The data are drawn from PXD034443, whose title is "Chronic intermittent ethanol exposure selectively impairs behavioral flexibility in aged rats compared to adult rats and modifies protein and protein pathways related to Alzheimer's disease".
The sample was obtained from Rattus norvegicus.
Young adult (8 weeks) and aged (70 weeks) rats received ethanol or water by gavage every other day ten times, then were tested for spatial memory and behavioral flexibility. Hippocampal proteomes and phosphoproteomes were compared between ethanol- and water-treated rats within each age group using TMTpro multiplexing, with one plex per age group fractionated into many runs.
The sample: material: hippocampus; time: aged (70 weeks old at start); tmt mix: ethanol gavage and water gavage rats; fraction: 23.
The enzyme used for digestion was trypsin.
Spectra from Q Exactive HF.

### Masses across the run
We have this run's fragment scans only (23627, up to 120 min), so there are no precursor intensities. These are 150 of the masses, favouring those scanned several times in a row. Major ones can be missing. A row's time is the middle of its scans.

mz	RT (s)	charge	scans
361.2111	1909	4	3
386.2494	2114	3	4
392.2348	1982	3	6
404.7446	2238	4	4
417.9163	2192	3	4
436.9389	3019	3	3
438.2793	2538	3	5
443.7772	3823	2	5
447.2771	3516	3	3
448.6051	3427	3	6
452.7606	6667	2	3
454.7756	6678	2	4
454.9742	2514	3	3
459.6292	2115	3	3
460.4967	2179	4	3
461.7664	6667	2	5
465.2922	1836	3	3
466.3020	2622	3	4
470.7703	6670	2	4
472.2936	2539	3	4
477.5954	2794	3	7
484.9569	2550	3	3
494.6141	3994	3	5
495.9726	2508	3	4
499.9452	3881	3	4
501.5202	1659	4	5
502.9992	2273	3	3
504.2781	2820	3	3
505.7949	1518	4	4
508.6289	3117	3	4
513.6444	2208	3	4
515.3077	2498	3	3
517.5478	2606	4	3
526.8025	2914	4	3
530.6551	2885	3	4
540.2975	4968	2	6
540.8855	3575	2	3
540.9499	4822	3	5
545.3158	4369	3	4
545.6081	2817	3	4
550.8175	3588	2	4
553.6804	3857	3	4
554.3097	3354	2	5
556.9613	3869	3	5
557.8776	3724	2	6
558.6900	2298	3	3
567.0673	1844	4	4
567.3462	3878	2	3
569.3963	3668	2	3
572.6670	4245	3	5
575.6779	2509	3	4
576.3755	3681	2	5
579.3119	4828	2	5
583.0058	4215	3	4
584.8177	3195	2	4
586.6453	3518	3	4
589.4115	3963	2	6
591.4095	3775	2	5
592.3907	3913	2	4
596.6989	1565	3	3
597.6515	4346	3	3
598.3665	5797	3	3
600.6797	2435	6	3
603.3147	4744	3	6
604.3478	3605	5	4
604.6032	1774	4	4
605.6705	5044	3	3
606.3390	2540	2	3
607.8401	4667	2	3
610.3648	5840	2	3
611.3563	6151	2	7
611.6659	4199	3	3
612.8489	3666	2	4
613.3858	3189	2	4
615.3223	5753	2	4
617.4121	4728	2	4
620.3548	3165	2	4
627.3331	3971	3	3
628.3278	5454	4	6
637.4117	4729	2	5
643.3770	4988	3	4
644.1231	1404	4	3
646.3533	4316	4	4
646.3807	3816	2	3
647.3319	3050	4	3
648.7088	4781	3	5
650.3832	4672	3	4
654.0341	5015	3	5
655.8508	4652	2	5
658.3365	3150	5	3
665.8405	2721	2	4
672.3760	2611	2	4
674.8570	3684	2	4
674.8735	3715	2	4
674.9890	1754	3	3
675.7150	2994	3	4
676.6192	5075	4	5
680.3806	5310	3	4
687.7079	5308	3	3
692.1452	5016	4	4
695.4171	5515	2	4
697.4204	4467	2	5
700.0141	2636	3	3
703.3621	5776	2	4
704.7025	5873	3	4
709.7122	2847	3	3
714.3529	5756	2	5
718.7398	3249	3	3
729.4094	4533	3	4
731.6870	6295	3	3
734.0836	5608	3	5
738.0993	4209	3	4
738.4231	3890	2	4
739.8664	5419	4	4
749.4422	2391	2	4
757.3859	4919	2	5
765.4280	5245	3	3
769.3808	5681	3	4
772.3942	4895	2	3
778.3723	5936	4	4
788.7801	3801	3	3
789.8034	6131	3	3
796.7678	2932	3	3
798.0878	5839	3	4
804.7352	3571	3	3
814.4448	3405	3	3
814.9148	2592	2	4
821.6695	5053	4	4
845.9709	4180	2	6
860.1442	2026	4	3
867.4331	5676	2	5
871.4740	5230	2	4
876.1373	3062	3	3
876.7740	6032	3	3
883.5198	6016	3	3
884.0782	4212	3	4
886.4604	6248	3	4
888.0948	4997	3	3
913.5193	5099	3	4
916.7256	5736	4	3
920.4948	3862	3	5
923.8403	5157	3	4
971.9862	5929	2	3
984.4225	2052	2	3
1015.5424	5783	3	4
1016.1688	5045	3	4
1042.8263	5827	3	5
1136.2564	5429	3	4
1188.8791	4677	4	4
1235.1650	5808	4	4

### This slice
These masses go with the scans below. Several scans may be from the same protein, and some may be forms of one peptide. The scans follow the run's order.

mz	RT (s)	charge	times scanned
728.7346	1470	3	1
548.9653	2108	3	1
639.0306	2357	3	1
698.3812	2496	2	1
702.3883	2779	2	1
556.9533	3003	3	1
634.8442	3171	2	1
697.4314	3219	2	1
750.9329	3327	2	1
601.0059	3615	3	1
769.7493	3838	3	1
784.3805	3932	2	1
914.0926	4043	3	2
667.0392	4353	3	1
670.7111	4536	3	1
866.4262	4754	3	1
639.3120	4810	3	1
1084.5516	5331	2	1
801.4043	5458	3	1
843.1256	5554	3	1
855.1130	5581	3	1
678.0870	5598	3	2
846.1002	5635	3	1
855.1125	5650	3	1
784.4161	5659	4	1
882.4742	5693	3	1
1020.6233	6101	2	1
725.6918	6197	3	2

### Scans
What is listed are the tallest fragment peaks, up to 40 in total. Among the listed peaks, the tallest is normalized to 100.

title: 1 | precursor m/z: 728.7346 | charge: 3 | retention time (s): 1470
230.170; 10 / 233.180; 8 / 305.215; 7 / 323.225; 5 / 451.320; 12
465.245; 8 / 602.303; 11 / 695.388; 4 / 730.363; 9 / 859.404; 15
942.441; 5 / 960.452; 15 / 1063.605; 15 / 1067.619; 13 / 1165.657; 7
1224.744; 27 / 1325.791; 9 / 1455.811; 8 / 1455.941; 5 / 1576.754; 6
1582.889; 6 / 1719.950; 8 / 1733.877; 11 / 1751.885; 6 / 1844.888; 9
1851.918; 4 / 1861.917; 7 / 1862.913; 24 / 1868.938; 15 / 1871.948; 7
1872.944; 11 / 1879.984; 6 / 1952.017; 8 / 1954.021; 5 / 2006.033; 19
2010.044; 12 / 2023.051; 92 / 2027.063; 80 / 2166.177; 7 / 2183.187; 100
Ion assignments: 305.215: intact tag, 451.320: y(1)+, 465.245: b(1)+, 602.303: b(2)+, 695.388: y(3)+, 730.363: b(3)+, 859.404: b(4)+, 942.441: b(5)-H2O+, 960.452: b(5)+, 1224.744: y(5)+, 1325.791: y(6)+, 1582.889: y(8)+, 1719.950: y(9)+, 1733.877: b(9)+
Interpretation: (tmtpro)-C(cam)HQETPK(tmtpro)EDK(tmtpro) (confidence 99%)
Protein: Glutamate receptor ionotropic, delta-1 (Grid1, Q62640)

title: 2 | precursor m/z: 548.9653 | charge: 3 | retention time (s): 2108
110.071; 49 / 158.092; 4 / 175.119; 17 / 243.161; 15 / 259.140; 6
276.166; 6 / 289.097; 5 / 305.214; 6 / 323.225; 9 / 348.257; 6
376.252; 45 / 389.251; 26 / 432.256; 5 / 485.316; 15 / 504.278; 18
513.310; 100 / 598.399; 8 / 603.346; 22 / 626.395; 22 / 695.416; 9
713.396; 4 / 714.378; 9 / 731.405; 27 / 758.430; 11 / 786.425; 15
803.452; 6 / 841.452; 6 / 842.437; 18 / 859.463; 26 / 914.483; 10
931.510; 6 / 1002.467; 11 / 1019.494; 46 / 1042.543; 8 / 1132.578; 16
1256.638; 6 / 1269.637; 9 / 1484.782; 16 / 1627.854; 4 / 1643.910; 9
Ion assignments: 110.071: imm. H, 158.092: y(1)-NH3+, 175.119: y(1)+, 259.140: y(2)-NH3+, 276.166: y(2)+, 289.097: int. C(cam)Q, 305.214: intact tag, 348.257: a(1)+, 376.252: b(1)+, 389.251: y(3)+, 485.316: a(2)+, 504.278: y(4)+, 513.310: b(2)+, 598.399: a(3)+, 603.346: y(5)+, 626.395: b(3)+, 713.396: y(6)-H2O+, 714.378: y(6)-NH3+, 731.405: y(6)+, 758.430: a(4)+, 786.425: b(4)+, 841.452: y(7)-H2O+, 842.437: y(7)-NH3+, 859.463: y(7)+, 914.483: b(5)+, 1002.467: y(8)-NH3+, 1019.494: y(8)+, 1042.543: b(6)+, 1132.578: y(9)+, 1256.638: b(8)+, 1269.637: y(10)+
Interpretation: (tmtpro)-AHLC(cam)QQVDITR (confidence 99%)
Protein: Mitofusin-2 (Mfn2, Q8R500)

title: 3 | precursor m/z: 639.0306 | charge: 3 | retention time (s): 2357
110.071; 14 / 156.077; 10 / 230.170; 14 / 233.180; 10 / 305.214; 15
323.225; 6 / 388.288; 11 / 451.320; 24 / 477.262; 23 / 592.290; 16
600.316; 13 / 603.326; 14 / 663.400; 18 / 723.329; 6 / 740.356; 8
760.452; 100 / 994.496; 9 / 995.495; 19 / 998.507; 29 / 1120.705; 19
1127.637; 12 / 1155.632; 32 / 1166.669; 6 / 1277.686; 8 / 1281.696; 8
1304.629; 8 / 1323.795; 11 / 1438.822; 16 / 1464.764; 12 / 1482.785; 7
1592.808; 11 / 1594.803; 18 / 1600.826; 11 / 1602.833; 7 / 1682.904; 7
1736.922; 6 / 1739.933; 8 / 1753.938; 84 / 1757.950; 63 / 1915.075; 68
Ion assignments: 305.214: intact tag, 451.320: y(1)+, 477.262: b(2)+, 592.290: b(3)+, 663.400: y(3)+, 723.329: b(4)+, 760.452: y(4)+, 1127.637: a(5)+, 1155.632: b(5)+, 1323.795: y(6)+, 1438.822: y(7)+, 1464.764: b(8)+, 1915.075: prec+
Interpretation: (tmtpro)-GN(deam)DMK(tmtpro)PPDK(tmtpro) (confidence 98%)
Protein: G protein-regulated inducer of neurite outgrowth 1 (Gprin1, A0A8I6AJM0)

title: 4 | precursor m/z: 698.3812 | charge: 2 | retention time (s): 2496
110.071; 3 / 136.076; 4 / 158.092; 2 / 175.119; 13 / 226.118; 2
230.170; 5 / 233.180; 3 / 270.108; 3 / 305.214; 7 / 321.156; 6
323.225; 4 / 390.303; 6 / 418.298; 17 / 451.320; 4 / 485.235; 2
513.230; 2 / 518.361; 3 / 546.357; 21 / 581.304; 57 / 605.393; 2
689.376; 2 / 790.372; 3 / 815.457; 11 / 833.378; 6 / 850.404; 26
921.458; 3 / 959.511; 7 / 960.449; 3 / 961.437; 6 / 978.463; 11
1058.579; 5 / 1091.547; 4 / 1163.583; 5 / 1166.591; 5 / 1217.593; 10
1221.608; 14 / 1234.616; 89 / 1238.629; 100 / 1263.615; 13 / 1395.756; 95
Ion assignments: 136.076: imm. Y, 158.092: y(1)-NH3+, 175.119: y(1)+, 270.108: int. PGD, 305.214: intact tag, 321.156: y(2)-NH3+, 390.303: a(1)+, 418.298: b(1)+, 513.230: int. PGDSGV, 518.361: a(2)+, 546.357: b(2)+, 581.304: y(5)+, 689.376: prec-H2O++, 815.457: b(5)+, 833.378: y(8)-NH3+, 850.404: y(8)+, 959.511: b(7)+, 960.449: y(9)-H2O+, 961.437: y(9)-NH3+, 978.463: y(9)+, 1058.579: b(8)+, 1395.756: prec+
Interpretation: (tmtpro)-LQPGDSGVYR (confidence 99%)
Protein: Netrin receptor DCC (Dcc, Q63155)

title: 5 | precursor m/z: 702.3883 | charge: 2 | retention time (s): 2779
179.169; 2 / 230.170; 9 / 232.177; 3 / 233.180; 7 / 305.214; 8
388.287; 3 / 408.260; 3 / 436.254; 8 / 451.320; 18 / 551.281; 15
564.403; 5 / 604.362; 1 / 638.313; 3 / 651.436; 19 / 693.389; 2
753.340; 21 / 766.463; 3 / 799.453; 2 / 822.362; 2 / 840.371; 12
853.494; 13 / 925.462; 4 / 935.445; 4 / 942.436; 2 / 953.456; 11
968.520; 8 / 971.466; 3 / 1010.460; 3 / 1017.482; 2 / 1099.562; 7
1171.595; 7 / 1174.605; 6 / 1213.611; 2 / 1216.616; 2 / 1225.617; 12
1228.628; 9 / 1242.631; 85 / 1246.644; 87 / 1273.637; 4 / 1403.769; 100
Ion assignments: 305.214: intact tag, 408.260: a(1)+, 436.254: b(1)+, 451.320: y(1)+, 551.281: b(2)+, 564.403: y(2)+, 638.313: b(3)+, 651.436: y(3)+, 693.389: prec-H2O++, 753.340: b(4)+, 766.463: y(4)+, 822.362: b(5)-H2O+, 840.371: b(5)+, 853.494: y(5)+, 925.462: a(6)+, 935.445: b(6)-H2O+, 953.456: b(6)+, 968.520: y(6)+, 1403.769: prec+
Interpretation: (tmtpro)-MDSN(deam)SLK(tmtpro) (confidence 99%)
Protein: G protein-regulated inducer of neurite outgrowth 1 (Gprin1, A0A8I6AJM0)

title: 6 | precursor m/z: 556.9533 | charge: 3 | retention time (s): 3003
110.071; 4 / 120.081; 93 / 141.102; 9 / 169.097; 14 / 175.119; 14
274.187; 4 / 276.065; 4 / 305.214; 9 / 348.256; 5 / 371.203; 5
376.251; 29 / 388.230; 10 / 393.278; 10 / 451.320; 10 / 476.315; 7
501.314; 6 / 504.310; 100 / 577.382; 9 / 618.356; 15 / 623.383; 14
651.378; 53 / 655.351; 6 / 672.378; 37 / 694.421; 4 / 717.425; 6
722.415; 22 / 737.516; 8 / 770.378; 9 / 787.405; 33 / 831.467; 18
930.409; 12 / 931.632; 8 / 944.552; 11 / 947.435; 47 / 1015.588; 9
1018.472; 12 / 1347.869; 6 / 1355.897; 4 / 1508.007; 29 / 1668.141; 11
Ion assignments: 120.081: imm. F, 175.119: y(1)+, 274.187: y(2)+, 276.065: int. C(cam)D, 305.214: intact tag, 348.256: a(1)+, 371.203: y(3)-NH3+, 376.251: b(1)+, 388.230: y(3)+, 476.315: a(2)+, 501.314: y(4)+, 504.310: b(2)+, 623.383: a(3)+, 651.378: b(3)+, 655.351: y(6)-NH3+, 672.378: y(6)+, 694.421: a(4)+, 722.415: b(4)+, 770.378: y(7)-NH3+, 787.405: y(7)+, 930.409: y(8)-NH3+, 947.435: y(8)+, 1018.472: y(9)+
Interpretation: (tmtpro)-AQFAC(cam)DNGLNVR (confidence 99%)
Protein: Protein phosphatase (Pptc7, A6J1A7)

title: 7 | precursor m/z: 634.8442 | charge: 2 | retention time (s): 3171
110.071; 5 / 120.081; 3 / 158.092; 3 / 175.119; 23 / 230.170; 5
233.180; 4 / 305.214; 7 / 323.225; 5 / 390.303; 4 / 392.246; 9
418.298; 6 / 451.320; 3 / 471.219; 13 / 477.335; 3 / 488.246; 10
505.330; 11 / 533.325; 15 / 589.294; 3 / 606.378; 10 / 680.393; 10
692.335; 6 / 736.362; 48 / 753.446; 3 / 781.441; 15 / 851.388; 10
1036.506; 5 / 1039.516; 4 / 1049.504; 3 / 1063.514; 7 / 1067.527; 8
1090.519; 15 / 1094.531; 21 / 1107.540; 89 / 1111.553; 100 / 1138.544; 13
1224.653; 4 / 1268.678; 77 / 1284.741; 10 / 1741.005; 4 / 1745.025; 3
Ion assignments: 120.081: imm. F, 158.092: y(1)-NH3+, 175.119: y(1)+, 305.214: intact tag, 390.303: a(1)+, 418.298: b(1)+, 471.219: y(4)-NH3+, 488.246: y(4)+, 505.330: a(2)+, 533.325: b(2)+, 589.294: y(5)+, 680.393: b(3)+, 736.362: y(6)+, 753.446: a(4)+, 781.441: b(4)+, 851.388: y(7)+, 1268.678: prec+
Interpretation: (tmtpro)-IDFTPSER (confidence 99%)
Protein: Vacuolar protein sorting-associated protein 18 homolog (Vps18, F7F0E9)

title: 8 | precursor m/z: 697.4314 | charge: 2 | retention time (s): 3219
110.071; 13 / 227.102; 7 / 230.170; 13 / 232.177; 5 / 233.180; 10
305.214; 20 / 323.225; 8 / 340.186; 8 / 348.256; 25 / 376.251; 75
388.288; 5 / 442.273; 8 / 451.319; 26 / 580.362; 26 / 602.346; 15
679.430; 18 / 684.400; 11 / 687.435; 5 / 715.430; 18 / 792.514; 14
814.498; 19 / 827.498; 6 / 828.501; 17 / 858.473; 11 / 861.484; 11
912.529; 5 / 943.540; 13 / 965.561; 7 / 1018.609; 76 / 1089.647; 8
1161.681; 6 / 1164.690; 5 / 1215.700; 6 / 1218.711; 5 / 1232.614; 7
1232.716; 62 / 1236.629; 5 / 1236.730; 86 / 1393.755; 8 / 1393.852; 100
Ion assignments: 227.102: int. PE, 305.214: intact tag, 340.186: int. PEL, 348.256: a(1)+, 376.251: b(1)+, 451.319: y(1)+, 580.362: y(2)+, 602.346: b(3)+, 679.430: y(3)+, 687.435: a(4)+, 715.430: b(4)+, 792.514: y(4)+, 814.498: b(5)+, 943.540: b(6)+, 1018.609: y(6)+, 1393.852: prec+
Interpretation: (tmtpro)-APELVEK(tmtpro) (confidence 99%)
Protein: GPRIN family member 3 (Gprin3, A0ABK0LZG4)

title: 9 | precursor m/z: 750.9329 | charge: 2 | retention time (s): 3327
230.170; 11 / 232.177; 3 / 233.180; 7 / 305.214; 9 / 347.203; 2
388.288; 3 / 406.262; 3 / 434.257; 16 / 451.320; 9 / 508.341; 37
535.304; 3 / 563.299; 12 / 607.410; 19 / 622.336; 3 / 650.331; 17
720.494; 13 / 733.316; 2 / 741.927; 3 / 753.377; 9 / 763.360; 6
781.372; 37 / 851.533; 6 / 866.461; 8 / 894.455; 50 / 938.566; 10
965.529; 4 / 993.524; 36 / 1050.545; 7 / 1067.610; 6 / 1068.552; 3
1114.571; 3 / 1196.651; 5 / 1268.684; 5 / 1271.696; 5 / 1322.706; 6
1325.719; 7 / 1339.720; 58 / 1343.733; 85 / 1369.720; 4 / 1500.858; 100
Ion assignments: 305.214: intact tag, 406.262: a(1)+, 434.257: b(1)+, 451.320: y(1)+, 508.341: y(2)+, 535.304: a(2)+, 563.299: b(2)+, 607.410: y(3)+, 622.336: a(3)+, 650.331: b(3)+, 720.494: y(4)+, 741.927: prec-H2O++, 753.377: a(4)+, 763.360: b(4)-H2O+, 781.372: b(4)+, 851.533: y(5)+, 866.461: a(5)+, 894.455: b(5)+, 938.566: y(6)+, 965.529: a(6)+, 993.524: b(6)+, 1050.545: b(7)+, 1067.610: y(7)+, 1500.858: prec+
Interpretation: (tmtpro)-EESMLVGK(tmtpro) (confidence 99%)
Protein: G protein-regulated inducer of neurite outgrowth 1 (Gprin1, A0A8I6AJM0)

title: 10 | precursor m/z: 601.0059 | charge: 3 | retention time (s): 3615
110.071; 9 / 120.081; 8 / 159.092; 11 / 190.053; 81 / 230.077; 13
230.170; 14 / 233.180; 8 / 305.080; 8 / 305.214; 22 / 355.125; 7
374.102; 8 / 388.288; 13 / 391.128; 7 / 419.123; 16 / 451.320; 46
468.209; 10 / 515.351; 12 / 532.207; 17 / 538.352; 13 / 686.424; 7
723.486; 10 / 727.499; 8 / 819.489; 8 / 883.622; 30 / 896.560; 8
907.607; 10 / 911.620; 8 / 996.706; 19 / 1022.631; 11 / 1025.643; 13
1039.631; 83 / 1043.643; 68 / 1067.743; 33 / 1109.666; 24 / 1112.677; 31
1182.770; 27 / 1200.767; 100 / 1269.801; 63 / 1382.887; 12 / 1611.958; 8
Ion assignments: 190.053: b(1)+, 230.077: int. DN, 305.080: b(2)+, 305.214: intact tag, 355.125: b(3)-CH4SO+, 391.128: a(3)+, 419.123: b(3)+, 451.320: y(1)+, 468.209: b(4)-CH4SO+, 532.207: b(4)+, 883.622: y(2)+, 996.706: y(3)+, 1067.743: y(4)+, 1182.770: y(5)+, 1269.801: y(6)+, 1382.887: y(7)+, 1611.958: y(9)+
Interpretation: (ac)-M(ox)DNLSDALK(tmtpro)K(tmtpro) (confidence 99%)
Protein: Rap1 GTPase-GDP dissociation stimulator 1 (Rap1gds1, A0A0G2K1D2)

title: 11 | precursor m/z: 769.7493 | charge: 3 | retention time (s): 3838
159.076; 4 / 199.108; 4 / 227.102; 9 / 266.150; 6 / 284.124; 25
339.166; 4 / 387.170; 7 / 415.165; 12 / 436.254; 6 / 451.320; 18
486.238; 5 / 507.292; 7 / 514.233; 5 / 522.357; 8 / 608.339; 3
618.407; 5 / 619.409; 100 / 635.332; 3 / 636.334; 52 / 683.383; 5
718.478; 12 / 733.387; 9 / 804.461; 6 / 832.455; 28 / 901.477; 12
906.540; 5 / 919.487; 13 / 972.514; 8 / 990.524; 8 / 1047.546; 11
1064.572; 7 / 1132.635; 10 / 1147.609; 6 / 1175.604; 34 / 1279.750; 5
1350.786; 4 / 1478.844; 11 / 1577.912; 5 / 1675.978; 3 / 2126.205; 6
Ion assignments: 159.076: int. SA, 199.108: int. EP-CO, 227.102: int. EP, 284.124: int. PEG, 415.165: int. PEGM, 436.254: b(1)+, 451.320: y(1)+, 507.292: b(2)+, 514.233: int. PEGMV, 522.357: y(2)+, 608.339: a(3)+, 619.409: y(3)+, 636.334: b(3)+, 718.478: y(4)+, 733.387: b(4)+, 804.461: a(5)+, 832.455: b(5)+, 901.477: b(6)-H2O+, 906.540: y(6)+, 919.487: b(6)+, 972.514: b(7)-H2O+, 990.524: b(7)+, 1047.546: b(8)+, 1132.635: y(8)+, 1147.609: a(9)+, 1175.604: b(9)+
Interpretation: (tmtpro)-MAEPVSAGQPEGMVPAK(tmtpro) (confidence 99%)
Protein: G protein-regulated inducer of neurite outgrowth 1 (Gprin1, A0A8I6AJM0)

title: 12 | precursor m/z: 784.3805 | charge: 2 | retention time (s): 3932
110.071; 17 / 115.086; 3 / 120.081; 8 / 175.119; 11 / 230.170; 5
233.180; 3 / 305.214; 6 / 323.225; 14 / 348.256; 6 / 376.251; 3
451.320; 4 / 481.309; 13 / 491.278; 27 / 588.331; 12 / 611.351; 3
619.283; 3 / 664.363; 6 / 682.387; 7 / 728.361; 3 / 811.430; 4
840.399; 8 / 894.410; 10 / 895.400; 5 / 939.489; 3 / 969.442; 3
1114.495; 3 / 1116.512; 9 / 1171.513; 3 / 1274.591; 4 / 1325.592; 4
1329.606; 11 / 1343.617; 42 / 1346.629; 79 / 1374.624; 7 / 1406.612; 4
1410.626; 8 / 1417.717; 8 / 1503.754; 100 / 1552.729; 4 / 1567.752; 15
Ion assignments: 120.081: imm. F, 175.119: y(1)+, 305.214: intact tag, 664.363: b(3)-CH4SO+, 728.361: b(3)+, 811.430: b(4)-CH4SO+, 840.399: y(6)+, 939.489: b(5)-CH4SO+, 969.442: y(7)+, 1116.512: y(8)+, 1567.752: prec+
Interpretation: (tmtpro)-M(ox)FEFQNFER (confidence 90%)
Protein: Mitofusin-2 (Mfn2, Q8R500)

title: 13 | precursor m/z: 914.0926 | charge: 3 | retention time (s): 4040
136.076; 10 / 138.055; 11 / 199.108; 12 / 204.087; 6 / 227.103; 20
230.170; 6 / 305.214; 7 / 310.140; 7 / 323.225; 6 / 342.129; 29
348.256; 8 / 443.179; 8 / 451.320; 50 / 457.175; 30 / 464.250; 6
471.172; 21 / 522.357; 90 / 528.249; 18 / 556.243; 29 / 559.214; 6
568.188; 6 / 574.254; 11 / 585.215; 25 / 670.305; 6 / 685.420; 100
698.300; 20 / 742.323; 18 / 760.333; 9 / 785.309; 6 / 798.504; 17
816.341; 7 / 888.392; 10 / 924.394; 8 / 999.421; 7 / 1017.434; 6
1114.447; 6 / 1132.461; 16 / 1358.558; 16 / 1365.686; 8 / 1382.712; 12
Ion assignments: 136.076: imm. Y, 199.108: a(2)+, 227.103: b(2)+, 305.214: intact tag, 310.140: b(3)-H2O+, 342.129: int. EDP, 451.320: y(1)+, 457.175: b(4)-H2O+, 471.172: int. EDPE, 522.357: y(2)+, 556.243: b(5)-H2O+, 559.214: int. WQED, 574.254: b(5)+, 585.215: int. PEDEN, 685.420: y(3)+, 698.300: int. PEDENL, 742.323: b(6)-H2O+, 760.333: b(6)+, 798.504: y(4)+, 888.392: b(7)+, 999.421: b(8)-H2O+, 1017.434: b(8)+, 1114.447: b(9)-H2O+, 1132.461: b(9)+, 1358.558: b(11)+, 1365.686: y(9)-NH3+, 1382.712: y(9)+
Interpretation: EPTM(ox)VWQEDPEPEDENLYAK(tmtpro) (confidence 98%)
Protein: NADH dehydrogenase [ubiquinone] 1 beta subcomplex subunit 11, mitochondrial (Ndufb11, A6JZT7)

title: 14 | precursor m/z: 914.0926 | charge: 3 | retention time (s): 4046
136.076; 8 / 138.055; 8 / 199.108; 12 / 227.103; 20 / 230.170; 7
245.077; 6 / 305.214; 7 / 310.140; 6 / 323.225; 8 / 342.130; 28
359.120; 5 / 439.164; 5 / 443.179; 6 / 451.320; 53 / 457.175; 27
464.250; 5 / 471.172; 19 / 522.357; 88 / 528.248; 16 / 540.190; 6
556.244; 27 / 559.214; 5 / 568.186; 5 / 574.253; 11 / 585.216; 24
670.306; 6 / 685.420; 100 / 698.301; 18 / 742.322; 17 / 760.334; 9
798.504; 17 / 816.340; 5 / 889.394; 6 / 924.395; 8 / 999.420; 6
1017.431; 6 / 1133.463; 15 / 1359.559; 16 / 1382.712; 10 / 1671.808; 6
Same precursor as scan 13 and at about the same time. The peaks in common include scan 13's b(5)+, b(6)+, b(8)+, y(1)+, y(2)+, y(3)+, y(4)+ and y(9)+.
Ion assignments: 136.076: imm. Y, 199.108: a(2)+, 227.103: b(2)+, 245.077: int. ED, 305.214: intact tag, 310.140: b(3)-H2O+, 342.130: int. EDP, 359.120: int. DEN, 451.320: y(1)+, 457.175: b(4)-H2O+, 471.172: int. EDPE, 522.357: y(2)+, 556.244: b(5)-H2O+, 559.214: int. WQED, 574.253: b(5)+, 585.216: int. PEDEN, 685.420: y(3)+, 698.301: int. PEDENL, 742.322: b(6)-H2O+, 760.334: b(6)+, 798.504: y(4)+, 999.420: b(8)-H2O+, 1017.431: b(8)+, 1382.712: y(9)+
Interpretation: EPTM(ox)VWQEDPEPEDENLYAK(tmtpro) (confidence 90%)
Protein: NADH dehydrogenase [ubiquinone] 1 beta subcomplex subunit 11, mitochondrial (Ndufb11, A6JZT7)

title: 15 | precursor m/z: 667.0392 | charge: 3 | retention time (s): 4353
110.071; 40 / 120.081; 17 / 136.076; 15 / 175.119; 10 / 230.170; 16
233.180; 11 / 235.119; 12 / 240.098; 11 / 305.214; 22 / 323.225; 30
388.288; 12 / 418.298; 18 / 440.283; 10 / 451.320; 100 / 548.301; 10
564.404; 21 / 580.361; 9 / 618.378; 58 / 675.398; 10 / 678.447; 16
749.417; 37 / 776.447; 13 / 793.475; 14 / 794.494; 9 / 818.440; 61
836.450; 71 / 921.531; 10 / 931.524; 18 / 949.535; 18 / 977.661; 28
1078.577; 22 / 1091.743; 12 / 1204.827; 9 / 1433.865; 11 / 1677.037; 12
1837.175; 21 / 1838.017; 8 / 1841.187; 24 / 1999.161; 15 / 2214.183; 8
Ion assignments: 305.214: intact tag, 418.298: b(1)+, 451.320: y(1)+, 564.404: y(2)+, 618.378: b(3)+, 678.447: y(3)+, 749.417: b(4)+, 776.447: y(4)-NH3+, 793.475: y(4)+, 818.440: b(5)-H2O+, 836.450: b(5)+, 921.531: y(5)+, 931.524: b(6)-H2O+, 949.535: b(6)+, 1078.577: b(7)+
Interpretation: (tmtpro)-LAEMSLEQDNIK(tmtpro) (confidence 99%)
Protein: General transcription factor IIIC subunit 3 (Gtf3c3, D4A7Q9)

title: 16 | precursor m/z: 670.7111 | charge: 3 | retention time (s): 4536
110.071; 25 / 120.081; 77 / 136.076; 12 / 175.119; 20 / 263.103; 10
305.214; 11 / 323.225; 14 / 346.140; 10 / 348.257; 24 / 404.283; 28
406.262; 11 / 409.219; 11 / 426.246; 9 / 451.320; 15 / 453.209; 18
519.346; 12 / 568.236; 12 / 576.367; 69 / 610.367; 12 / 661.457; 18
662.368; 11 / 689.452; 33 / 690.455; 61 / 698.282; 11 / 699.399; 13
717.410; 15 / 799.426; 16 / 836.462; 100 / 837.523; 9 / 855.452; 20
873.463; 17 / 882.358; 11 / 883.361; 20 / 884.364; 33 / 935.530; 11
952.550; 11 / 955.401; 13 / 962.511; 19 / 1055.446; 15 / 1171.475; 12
Ion assignments: 175.119: y(1)+, 305.214: intact tag, 404.283: b(1)+, 409.219: y(4)-NH3+, 426.246: y(4)+, 610.367: y(6)+, 699.399: b(4)-H2O+, 717.410: b(4)+, 836.462: y(8)+, 873.463: b(6)-H2O+, 935.530: y(9)+, 962.511: b(7)+
Interpretation: (tmtpro)-VPSESSALVPELAPGPR (confidence 99%)
Protein: NAC alpha domain containing (Nacad, A0ABK0L8A8)

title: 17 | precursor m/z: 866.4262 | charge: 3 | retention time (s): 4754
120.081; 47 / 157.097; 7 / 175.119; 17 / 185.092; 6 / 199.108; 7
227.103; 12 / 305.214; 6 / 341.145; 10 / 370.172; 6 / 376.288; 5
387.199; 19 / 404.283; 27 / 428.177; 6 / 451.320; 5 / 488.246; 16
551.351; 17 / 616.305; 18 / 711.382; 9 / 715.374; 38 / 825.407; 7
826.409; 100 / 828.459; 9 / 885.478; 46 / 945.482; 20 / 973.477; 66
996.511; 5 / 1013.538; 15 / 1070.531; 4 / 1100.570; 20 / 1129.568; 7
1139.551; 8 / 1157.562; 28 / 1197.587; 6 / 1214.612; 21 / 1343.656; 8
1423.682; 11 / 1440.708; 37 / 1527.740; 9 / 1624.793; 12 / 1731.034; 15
Ion assignments: 120.081: imm. F, 157.097: int. PS-CO, 175.119: y(1)+, 185.092: int. PS, 199.108: int. TP, 227.103: int. PE, 305.214: intact tag, 341.145: int. PEN, 370.172: y(3)-NH3+, 376.288: a(1)+, 387.199: y(3)+, 404.283: b(1)+, 428.177: int. SPEN, 488.246: y(4)+, 551.351: b(2)+, 616.305: y(5)+, 711.382: b(3)+, 715.374: y(6)+, 826.409: b(4)+, 828.459: y(7)+, 885.478: y(8)+, 945.482: a(5)+, 973.477: b(5)+, 996.511: y(9)-NH3+, 1013.538: y(9)+, 1070.531: b(6)+, 1100.570: y(10)+, 1129.568: a(7)+, 1139.551: b(7)-H2O+, 1157.562: b(7)+, 1197.587: y(11)-NH3+, 1214.612: y(11)+, 1343.656: y(12)+, 1423.682: y(13)-NH3+, 1440.708: y(13)+, 1527.740: y(14)+, 1624.793: y(15)+
Interpretation: (tmtpro)-VFC(cam)DFPSPENSQGIVQTPDR (confidence 99%)
Protein: GPRIN family member 3 (Gprin3, A0ABK0LZG4)

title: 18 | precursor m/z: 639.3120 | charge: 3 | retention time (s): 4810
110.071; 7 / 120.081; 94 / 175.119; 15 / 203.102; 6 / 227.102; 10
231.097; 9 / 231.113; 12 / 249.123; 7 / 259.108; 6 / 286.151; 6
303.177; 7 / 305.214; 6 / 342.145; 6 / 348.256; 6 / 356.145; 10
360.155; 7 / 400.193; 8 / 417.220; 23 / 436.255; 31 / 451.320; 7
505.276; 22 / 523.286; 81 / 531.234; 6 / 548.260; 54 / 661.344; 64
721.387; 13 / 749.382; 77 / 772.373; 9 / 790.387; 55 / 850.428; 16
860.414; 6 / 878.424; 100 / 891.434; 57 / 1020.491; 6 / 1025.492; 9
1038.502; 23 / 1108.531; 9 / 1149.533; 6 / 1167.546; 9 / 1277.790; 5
Ion assignments: 120.081: imm. F, 175.119: y(1)+, 203.102: int. TE-CO, 227.102: int. PE, 231.097: int. TE, 231.113: int. FT-H2O, 249.123: int. FT, 286.151: y(2)-NH3+, 303.177: y(2)+, 305.214: intact tag, 356.145: int. PEE, 400.193: y(3)-NH3+, 417.220: y(3)+, 436.255: b(1)+, 505.276: b(2)-H2O+, 523.286: b(2)+, 531.234: y(4)-NH3+, 548.260: y(4)+, 661.344: y(5)+, 721.387: a(4)+, 749.382: b(4)+, 772.373: y(6)-H2O+, 790.387: y(6)+, 850.428: a(5)+, 860.414: b(5)-H2O+, 878.424: b(5)+, 891.434: y(7)+, 1020.491: y(8)-H2O+, 1025.492: b(6)+, 1038.502: y(8)+, 1108.531: b(7)-H2O+, 1149.533: y(9)-H2O+, 1167.546: y(9)+
Interpretation: (tmtpro)-MSPEEFTEIMNQR (confidence 99%)
Protein: Hydroxymethylglutaryl-CoA synthase (Hmgcs2, A0ABK0LUH5)

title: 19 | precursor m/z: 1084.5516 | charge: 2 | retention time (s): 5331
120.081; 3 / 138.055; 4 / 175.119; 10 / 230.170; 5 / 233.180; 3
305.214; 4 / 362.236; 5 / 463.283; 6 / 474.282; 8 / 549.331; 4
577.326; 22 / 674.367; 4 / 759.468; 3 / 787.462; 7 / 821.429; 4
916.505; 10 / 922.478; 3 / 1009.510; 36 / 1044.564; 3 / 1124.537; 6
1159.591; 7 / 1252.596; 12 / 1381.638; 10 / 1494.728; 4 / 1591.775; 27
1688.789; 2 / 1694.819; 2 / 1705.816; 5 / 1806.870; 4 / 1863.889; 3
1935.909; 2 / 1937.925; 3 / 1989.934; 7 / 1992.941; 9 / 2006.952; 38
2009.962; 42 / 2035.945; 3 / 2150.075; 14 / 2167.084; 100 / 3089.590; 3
Ion assignments: 120.081: imm. F, 175.119: y(1)+, 305.214: intact tag, 362.236: b(1)+, 463.283: b(2)+, 474.282: y(3)+, 549.331: a(3)+, 577.326: b(3)+, 759.468: a(5)+, 787.462: b(5)+, 821.429: y(6)+, 916.505: b(6)+, 922.478: y(7)+, 1009.510: y(8)+, 1044.564: b(7)+, 1124.537: y(9)+, 1159.591: b(8)+, 1252.596: y(10)+, 1381.638: y(11)+, 1494.728: b(11)+, 1591.775: y(13)+, 1688.789: y(14)-NH3+, 1694.819: b(13)+, 1705.816: y(14)+, 1806.870: y(15)+
Interpretation: (tmtpro)-GTNPLEQDSTFAELWR (confidence 99%)
Protein: Glutamate receptor ionotropic, delta-1 (Grid1, Q62640)

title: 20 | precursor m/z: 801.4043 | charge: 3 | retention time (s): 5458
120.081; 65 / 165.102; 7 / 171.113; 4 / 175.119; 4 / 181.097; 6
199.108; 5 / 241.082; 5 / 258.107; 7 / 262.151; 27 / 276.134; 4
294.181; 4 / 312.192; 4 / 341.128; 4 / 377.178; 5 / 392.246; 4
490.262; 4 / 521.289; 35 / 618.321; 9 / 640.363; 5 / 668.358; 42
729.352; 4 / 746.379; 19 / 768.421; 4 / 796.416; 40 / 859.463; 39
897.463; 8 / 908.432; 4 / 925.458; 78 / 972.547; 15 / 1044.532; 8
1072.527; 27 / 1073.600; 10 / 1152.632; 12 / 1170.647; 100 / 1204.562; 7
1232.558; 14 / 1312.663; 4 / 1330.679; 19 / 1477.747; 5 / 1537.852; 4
Ion assignments: 120.081: imm. F, 171.113: int. PT-CO, 175.119: y(1)+, 181.097: int. PT-H2O, 199.108: int. PT, 258.107: int. QE, 262.151: y(2)+, 276.134: int. FQ, 294.181: int. PTI-H2O, 312.192: int. PTI, 377.178: y(3)+, 392.246: b(1)+, 490.262: y(4)+, 521.289: b(2)+, 618.321: y(5)+, 640.363: a(3)+, 668.358: b(3)+, 729.352: y(6)-NH3+, 746.379: y(6)+, 768.421: a(4)+, 796.416: b(4)+, 859.463: y(7)+, 897.463: a(5)+, 908.432: b(5)-NH3+, 925.458: b(5)+, 972.547: y(8)+, 1044.532: a(6)+, 1072.527: b(6)+, 1073.600: y(9)+, 1152.632: y(10)-H2O+, 1170.647: y(10)+, 1204.562: a(7)+, 1232.558: b(7)+, 1312.663: y(11)-H2O+, 1330.679: y(11)+, 1477.747: y(12)+
Interpretation: (tmtpro)-SEFQEFC(cam)PTILQQLDSR (confidence 99%)
Protein: Metal cation symporter ZIP14 (Slc39a14, A0A8I6ABU1)

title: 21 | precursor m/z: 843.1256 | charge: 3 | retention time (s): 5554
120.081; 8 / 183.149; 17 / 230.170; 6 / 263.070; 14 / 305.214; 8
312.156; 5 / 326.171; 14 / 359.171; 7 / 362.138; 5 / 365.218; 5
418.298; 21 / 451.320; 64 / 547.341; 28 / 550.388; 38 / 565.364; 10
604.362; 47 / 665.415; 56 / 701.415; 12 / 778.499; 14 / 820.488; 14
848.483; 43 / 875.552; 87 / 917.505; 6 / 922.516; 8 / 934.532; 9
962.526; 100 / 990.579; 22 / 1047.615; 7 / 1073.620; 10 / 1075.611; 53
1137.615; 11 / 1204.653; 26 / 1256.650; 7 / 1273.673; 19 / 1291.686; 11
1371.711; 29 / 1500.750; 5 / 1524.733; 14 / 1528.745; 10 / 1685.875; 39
Ion assignments: 120.081: imm. F, 263.070: int. M(ox)D, 305.214: intact tag, 326.171: int. DPI, 359.171: int. PFN, 362.138: int. VM(ox)D, 418.298: b(1)+, 451.320: y(1)+, 547.341: b(2)+, 550.388: y(2)+, 604.362: b(3)+, 665.415: y(3)+, 701.415: b(4)+, 778.499: y(4)+, 820.488: a(5)+, 848.483: b(5)+, 875.552: y(5)+, 934.532: a(6)+, 962.526: b(6)+, 990.579: y(6)+, 1047.615: a(7)+, 1073.620: y(7)-CH4SO+, 1075.611: b(7)+, 1137.615: y(7)+, 1204.653: b(8)+, 1273.673: b(9)-H2O+, 1291.686: b(9)+, 1685.875: b(13)-CH4SO+
Interpretation: (tmtpro)-LEGPFNIESVM(ox)DPIDVK(tmtpro) (confidence 99%)
Protein: Glypican 6 (Gpc6, A0ABK0M181)

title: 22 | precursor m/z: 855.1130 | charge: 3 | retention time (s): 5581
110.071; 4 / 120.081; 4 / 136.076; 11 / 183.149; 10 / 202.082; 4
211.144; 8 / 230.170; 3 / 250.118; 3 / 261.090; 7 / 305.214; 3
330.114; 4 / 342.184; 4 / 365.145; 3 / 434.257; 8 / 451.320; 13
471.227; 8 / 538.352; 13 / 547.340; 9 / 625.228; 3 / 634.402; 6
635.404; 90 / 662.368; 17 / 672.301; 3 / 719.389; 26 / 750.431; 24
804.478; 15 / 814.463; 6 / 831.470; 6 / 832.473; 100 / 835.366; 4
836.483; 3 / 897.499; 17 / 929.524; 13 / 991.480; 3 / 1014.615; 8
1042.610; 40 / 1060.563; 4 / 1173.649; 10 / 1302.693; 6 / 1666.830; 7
Ion assignments: 120.081: imm. F, 136.076: imm. Y, 183.149: int. LP-CO, 202.082: int. SN, 211.144: int. LP, 261.090: int. ME, 305.214: intact tag, 342.184: int. PIM, 365.145: int. SNY, 434.257: b(1)+, 451.320: y(1)+, 471.227: int. PIME, 538.352: y(2)+, 547.340: b(2)+, 635.404: y(3)+, 662.368: b(3)+, 672.301: int. PIMESN, 719.389: b(4)+, 750.431: y(4)+, 804.478: a(5)+, 814.463: b(5)-H2O+, 832.473: b(5)+, 897.499: y(5)+, 929.524: b(6)+, 1014.615: a(7)+, 1042.610: b(7)+, 1060.563: y(6)+, 1173.649: b(8)+, 1302.693: b(9)+, 1666.830: b(12)+
Interpretation: (tmtpro)-ELN(deam)GLPIMESNYFDPSK(tmtpro) (confidence 99%)
Protein: NADH dehydrogenase [ubiquinone] 1 beta subcomplex subunit 11, mitochondrial (Ndufb11, A6JZT7)

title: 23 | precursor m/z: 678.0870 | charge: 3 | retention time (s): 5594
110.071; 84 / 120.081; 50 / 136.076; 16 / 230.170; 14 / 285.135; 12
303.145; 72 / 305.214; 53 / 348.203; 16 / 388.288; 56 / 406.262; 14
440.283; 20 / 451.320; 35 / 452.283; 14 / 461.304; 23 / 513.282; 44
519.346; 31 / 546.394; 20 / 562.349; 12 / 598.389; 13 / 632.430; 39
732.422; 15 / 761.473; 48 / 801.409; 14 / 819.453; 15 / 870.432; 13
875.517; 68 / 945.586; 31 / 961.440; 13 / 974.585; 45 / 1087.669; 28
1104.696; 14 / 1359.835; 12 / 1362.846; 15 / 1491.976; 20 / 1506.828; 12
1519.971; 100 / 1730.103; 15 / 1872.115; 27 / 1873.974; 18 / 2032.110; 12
Ion assignments: 110.071: imm. H, 120.081: imm. F, 285.135: y(2)-H2O+, 303.145: y(2)+, 305.214: intact tag, 348.203: int. PLH, 406.262: b(1)+, 513.282: y(4)+, 519.346: b(2)+, 546.394: int. LK(tmtpro), 632.430: b(3)+, 761.473: b(4)+, 875.517: b(5)+, 945.586: y(5)+, 974.585: b(6)+, 1087.669: b(7)+, 1491.976: a(8)+, 1519.971: b(8)+, 1730.103: b(10)+
Interpretation: (tmtpro)-TLLENVLK(tmtpro)PLHF (confidence 99%)
Protein: Ubiquitin-protein ligase E3C (Ube3c, D3ZHB7)

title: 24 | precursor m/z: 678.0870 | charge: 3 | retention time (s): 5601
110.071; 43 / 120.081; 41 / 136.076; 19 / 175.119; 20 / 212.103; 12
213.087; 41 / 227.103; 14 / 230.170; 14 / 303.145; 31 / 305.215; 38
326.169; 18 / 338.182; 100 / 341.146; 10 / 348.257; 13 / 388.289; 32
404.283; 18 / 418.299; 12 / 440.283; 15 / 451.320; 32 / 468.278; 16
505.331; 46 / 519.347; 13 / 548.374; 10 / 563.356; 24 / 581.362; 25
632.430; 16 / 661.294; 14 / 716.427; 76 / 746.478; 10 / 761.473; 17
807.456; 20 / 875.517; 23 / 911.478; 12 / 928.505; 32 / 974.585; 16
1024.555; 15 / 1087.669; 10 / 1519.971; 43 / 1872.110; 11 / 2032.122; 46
Same precursor as scan 23 and at about the same time. Recurring here: that scan's b(2)+, b(3)+, b(4)+, b(5)+, b(6)+, b(7)+, b(8)+ and y(2)+.
Ion assignments: 110.071: imm. H, 120.081: imm. F, 303.145: y(2)+, 305.215: intact tag, 519.347: b(2)+, 632.430: b(3)+, 761.473: b(4)+, 875.517: b(5)+, 974.585: b(6)+, 1087.669: b(7)+, 1519.971: b(8)+
Interpretation: (tmtpro)-TLLENVLK(tmtpro)PLHF (confidence 98%)
Protein: Ubiquitin-protein ligase E3C (Ube3c, D3ZHB7)

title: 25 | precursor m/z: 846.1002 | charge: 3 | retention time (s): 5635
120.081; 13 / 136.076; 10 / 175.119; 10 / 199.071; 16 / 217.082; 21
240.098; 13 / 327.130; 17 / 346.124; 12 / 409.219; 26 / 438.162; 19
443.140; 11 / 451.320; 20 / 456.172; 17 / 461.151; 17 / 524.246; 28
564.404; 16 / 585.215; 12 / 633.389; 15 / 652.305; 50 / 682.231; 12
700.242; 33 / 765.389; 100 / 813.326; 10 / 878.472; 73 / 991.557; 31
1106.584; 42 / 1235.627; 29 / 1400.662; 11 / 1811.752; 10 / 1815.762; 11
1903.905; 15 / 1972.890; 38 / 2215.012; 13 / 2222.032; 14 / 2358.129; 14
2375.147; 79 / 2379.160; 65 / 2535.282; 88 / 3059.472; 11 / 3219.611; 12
Ion assignments: 120.081: imm. F, 136.076: imm. Y, 451.320: y(1)+, 564.404: y(2)+, 633.389: b(3)+, 1400.662: b(9)+, 1903.905: y(12)+, 1972.890: b(13)+
Interpretation: (tmtpro)-TLNPEFNEEFFYDIK(tmtpro) plus a sodium ion in place of a proton (+21.982 Da), site not determined (confidence 35%)
Protein: Rabphilin-3A (Rph3a, P47709), if the peptide is right

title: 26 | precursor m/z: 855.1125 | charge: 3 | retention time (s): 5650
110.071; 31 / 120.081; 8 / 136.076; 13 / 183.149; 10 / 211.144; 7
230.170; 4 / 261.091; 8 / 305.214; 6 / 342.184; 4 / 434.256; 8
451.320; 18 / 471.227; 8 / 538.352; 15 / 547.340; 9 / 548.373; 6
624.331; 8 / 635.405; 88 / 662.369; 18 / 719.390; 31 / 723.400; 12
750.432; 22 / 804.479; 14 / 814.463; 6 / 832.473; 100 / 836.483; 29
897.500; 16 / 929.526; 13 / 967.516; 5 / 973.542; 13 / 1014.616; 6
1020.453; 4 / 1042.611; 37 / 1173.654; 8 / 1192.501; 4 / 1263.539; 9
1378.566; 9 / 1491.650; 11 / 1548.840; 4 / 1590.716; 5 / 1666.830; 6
Same precursor as scan 22. Recurring here: scan 22's b(7)+, b(8)+, b(12)+, y(1)+, y(2)+, y(3)+, y(4)+ and y(5)+.
Ion assignments: 120.081: imm. F, 136.076: imm. Y, 183.149: int. LP-CO, 211.144: int. LP, 261.091: int. ME, 305.214: intact tag, 342.184: int. PIM, 434.256: b(1)+, 451.320: y(1)+, 471.227: int. PIME, 538.352: y(2)+, 547.340: b(2)+, 635.405: y(3)+, 662.369: b(3)+, 719.390: b(4)+, 750.432: y(4)+, 804.479: a(5)+, 814.463: b(5)-H2O+, 832.473: b(5)+, 897.500: y(5)+, 929.526: b(6)+, 1014.616: a(7)+, 1042.611: b(7)+, 1173.654: b(8)+, 1666.830: b(12)+
Interpretation: (tmtpro)-ELN(deam)GLPIMESNYFDPSK(tmtpro) (confidence 99%)
Protein: NADH dehydrogenase [ubiquinone] 1 beta subcomplex subunit 11, mitochondrial (Ndufb11, A6JZT7)

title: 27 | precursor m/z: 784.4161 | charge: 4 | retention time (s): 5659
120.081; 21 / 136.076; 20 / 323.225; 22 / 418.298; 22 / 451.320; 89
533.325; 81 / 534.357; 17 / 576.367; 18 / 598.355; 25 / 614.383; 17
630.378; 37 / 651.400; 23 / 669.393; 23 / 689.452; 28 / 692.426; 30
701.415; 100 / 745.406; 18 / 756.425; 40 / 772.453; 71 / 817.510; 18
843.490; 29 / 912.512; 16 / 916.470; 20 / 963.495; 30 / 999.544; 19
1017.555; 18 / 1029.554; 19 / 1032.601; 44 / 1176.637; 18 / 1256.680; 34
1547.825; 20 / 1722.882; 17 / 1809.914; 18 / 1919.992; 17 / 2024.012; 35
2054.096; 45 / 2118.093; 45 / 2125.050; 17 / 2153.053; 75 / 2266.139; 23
Ion assignments: -
Interpretation: unknown

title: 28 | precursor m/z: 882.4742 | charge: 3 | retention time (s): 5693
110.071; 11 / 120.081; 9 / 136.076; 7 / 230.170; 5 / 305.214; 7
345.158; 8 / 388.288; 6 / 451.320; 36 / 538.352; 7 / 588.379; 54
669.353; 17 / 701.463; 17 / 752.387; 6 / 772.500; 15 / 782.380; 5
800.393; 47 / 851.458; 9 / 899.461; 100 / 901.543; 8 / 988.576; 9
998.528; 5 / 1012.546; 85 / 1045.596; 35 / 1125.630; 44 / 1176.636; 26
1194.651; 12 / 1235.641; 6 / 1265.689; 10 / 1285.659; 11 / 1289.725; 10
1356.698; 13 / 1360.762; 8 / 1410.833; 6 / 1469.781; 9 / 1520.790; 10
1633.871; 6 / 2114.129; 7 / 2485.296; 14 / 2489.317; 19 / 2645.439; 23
Ion assignments: 110.071: imm. H, 136.076: imm. Y, 305.214: intact tag, 345.158: int. IC(cam)A, 451.320: y(1)+, 588.379: y(2)+, 669.353: b(3)+, 701.463: y(3)+, 752.387: y(11)-NH3++, 772.500: y(4)+, 782.380: b(4)-H2O+, 800.393: b(4)+, 899.461: b(5)+, 901.543: y(5)+, 988.576: y(6)+, 1012.546: b(6)+, 1045.596: y(7)+, 1125.630: b(7)+, 1176.636: y(8)+, 1285.659: b(8)+, 1289.725: y(9)+, 1356.698: b(9)+, 1360.762: y(10)+, 1469.781: b(10)+, 1520.790: y(11)+, 1633.871: y(12)+
Interpretation: (tmtpro)-YNSMVLIC(cam)ALMGSEALHK(tmtpro) (confidence 99%)
Protein: Rap1 GTPase-GDP dissociation stimulator 1 (Rap1gds1, A0A0G2K1D2)

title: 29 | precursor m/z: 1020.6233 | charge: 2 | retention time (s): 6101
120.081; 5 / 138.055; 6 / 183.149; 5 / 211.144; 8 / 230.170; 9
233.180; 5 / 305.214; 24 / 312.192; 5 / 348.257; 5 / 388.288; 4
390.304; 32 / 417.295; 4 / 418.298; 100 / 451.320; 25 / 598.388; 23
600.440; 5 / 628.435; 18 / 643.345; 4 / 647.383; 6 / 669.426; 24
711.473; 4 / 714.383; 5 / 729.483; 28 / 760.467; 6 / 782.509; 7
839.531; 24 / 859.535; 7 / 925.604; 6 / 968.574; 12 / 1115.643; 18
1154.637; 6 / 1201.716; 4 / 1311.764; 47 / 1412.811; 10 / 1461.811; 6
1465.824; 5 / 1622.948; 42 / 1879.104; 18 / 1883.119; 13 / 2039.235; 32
Ion assignments: 120.081: imm. F, 183.149: int. PL-CO, 211.144: int. PL, 305.214: intact tag, 312.192: int. PLT, 390.304: a(1)+, 418.298: b(1)+, 451.320: y(1)+, 598.388: y(2)+, 600.440: a(3)+, 628.435: b(3)+, 643.345: int. PVFEGL, 647.383: y(9)-H2O++, 669.426: y(3)+, 711.473: b(4)-H2O+, 729.483: b(4)+, 782.509: y(4)+, 839.531: y(5)+, 925.604: b(6)+, 968.574: y(6)+, 1115.643: y(7)+, 1201.716: b(8)+, 1311.764: y(9)+, 1412.811: y(10)+, 1622.948: y(12)+
Interpretation: (tmtpro)-LPLTPVFEGLAFK(tmtpro) (confidence 99%)
Protein: Nucleoporin 160 (Nup160, D3ZBL6)

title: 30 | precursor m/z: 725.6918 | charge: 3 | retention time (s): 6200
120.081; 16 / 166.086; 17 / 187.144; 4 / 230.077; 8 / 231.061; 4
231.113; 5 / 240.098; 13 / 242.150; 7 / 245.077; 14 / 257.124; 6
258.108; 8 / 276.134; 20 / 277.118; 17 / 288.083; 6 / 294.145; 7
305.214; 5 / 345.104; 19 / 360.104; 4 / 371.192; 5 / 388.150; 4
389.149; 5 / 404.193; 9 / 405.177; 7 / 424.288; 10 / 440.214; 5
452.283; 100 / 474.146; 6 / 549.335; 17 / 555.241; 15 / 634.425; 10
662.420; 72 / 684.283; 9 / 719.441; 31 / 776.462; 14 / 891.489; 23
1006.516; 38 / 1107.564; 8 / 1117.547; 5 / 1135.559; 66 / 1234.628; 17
Ion assignments: 120.081: imm. F, 166.086: y(1)+, 230.077: int. GGD, 231.061: int. DD, 242.150: int. LQ, 245.077: int. DE, 257.124: int. QQ, 276.134: y(2)-H2O+, 277.118: y(2)-NH3+, 288.083: int. GDD, 294.145: y(2)+, 305.214: intact tag, 345.104: int. GGDD, 360.104: int. DDE, 404.193: y(3)-H2O+, 405.177: y(3)-NH3+, 424.288: a(1)+, 440.214: int. PLGGD, 452.283: b(1)+, 549.335: b(2)+, 555.241: int. PLGGDD, 634.425: a(3)+, 662.420: b(3)+, 719.441: b(4)+, 776.462: b(5)+, 891.489: b(6)+, 1006.516: b(7)+, 1107.564: a(8)+, 1117.547: b(8)-H2O+, 1135.559: b(8)+, 1234.628: b(9)+
Interpretation: (tmtpro)-FPLGGDDEVMSSTLQQF (confidence 99%)
Protein: Adaptor protein, phosphotyrosine interacting with PH domain and leucine zipper 1 (Appl1, A0ABK0M7T7)

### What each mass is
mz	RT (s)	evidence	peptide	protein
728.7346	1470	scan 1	(tmtpro)-C(cam)HQETPK(tmtpro)EDK(tmtpro)	Grid1
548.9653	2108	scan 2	(tmtpro)-AHLC(cam)QQVDITR	Mfn2
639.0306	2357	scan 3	(tmtpro)-GN(deam)DMK(tmtpro)PPDK(tmtpro)	Gprin1
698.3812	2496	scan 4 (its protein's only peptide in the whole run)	(tmtpro)-LQPGDSGVYR	Dcc (rests on one peptide)
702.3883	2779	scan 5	(tmtpro)-MDSN(deam)SLK(tmtpro)	Gprin1
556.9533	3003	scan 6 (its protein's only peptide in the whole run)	(tmtpro)-AQFAC(cam)DNGLNVR	Pptc7 (rests on one peptide)
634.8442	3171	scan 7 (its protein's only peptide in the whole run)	(tmtpro)-IDFTPSER	Vps18 (rests on one peptide)
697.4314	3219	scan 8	(tmtpro)-APELVEK(tmtpro)	Gprin3
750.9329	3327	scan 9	(tmtpro)-EESMLVGK(tmtpro)	Gprin1
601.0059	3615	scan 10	(ac)-M(ox)DNLSDALK(tmtpro)K(tmtpro)	Rap1gds1
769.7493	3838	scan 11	(tmtpro)-MAEPVSAGQPEGMVPAK(tmtpro)	Gprin1
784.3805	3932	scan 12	(tmtpro)-M(ox)FEFQNFER	Mfn2
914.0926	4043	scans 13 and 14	EPTM(ox)VWQEDPEPEDENLYAK(tmtpro)	Ndufb11
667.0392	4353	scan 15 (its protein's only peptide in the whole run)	(tmtpro)-LAEMSLEQDNIK(tmtpro)	Gtf3c3 (rests on one peptide)
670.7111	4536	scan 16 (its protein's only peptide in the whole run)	(tmtpro)-VPSESSALVPELAPGPR	Nacad (rests on one peptide)
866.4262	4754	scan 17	(tmtpro)-VFC(cam)DFPSPENSQGIVQTPDR	Gprin3
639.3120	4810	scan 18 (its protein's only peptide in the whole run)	(tmtpro)-MSPEEFTEIMNQR	Hmgcs2 (rests on one peptide)
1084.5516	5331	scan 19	(tmtpro)-GTNPLEQDSTFAELWR	Grid1
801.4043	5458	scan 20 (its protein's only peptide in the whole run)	(tmtpro)-SEFQEFC(cam)PTILQQLDSR	Slc39a14 (rests on one peptide)
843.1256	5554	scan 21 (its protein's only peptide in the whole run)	(tmtpro)-LEGPFNIESVM(ox)DPIDVK(tmtpro)	Gpc6 (rests on one peptide)
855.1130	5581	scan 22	(tmtpro)-ELN(deam)GLPIMESNYFDPSK(tmtpro)	Ndufb11
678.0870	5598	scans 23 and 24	(tmtpro)-TLLENVLK(tmtpro)PLHF	Ube3c
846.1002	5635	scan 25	(tmtpro)-TLNPEFNEEFFYDIK(tmtpro) with a sodium ion in place of a proton (+21.982 Da) (unlocalised) (only a guess)	Rph3a, if the peptide is right
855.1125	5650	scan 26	(tmtpro)-ELN(deam)GLPIMESNYFDPSK(tmtpro)	Ndufb11
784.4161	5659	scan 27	not assigned	-
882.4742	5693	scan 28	(tmtpro)-YNSMVLIC(cam)ALMGSEALHK(tmtpro)	Rap1gds1
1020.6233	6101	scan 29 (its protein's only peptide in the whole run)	(tmtpro)-LPLTPVFEGLAFK(tmtpro)	Nup160 (rests on one peptide)
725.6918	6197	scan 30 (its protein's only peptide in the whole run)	(tmtpro)-FPLGGDDEVMSSTLQQF	Appl1 (rests on one peptide)

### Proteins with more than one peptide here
- Scans 1 and 19: 2 peptides of Glutamate receptor ionotropic, delta-1 (Grid1, Q62640). These scans cover residues 695-710 and 860-869 of its 1009 residues.
- Scans 2 and 12: 2 peptides of Mitofusin-2 (Mfn2, Q8R500). These scans cover residues 335-343 and 697-707 of its 757 residues.
- Scans 3, 5, 9 and 11: 4 peptides of G protein-regulated inducer of neurite outgrowth 1 (Gprin1, A0A8I6AJM0). These scans cover residues 100-106, 124-131, 224-232 and 312-328 of its 914 residues.
- Scans 8 and 17: 2 peptides of GPRIN family member 3 (Gprin3, A0ABK0LZG4). These scans cover residues 233-252 and 535-541 of its 812 residues.
- Scans 10 and 28: 2 peptides of Rap1 GTPase-GDP dissociation stimulator 1 (Rap1gds1, A0A0G2K1D2). These scans cover residues 1-10 and 553-570 of its 607 residues.
- Scans 13, 14, 22 and 26: 2 peptides of NADH dehydrogenase [ubiquinone] 1 beta subcomplex subunit 11, mitochondrial (Ndufb11, A6JZT7). These scans cover residues 48-67 and 128-144 of its 151 residues.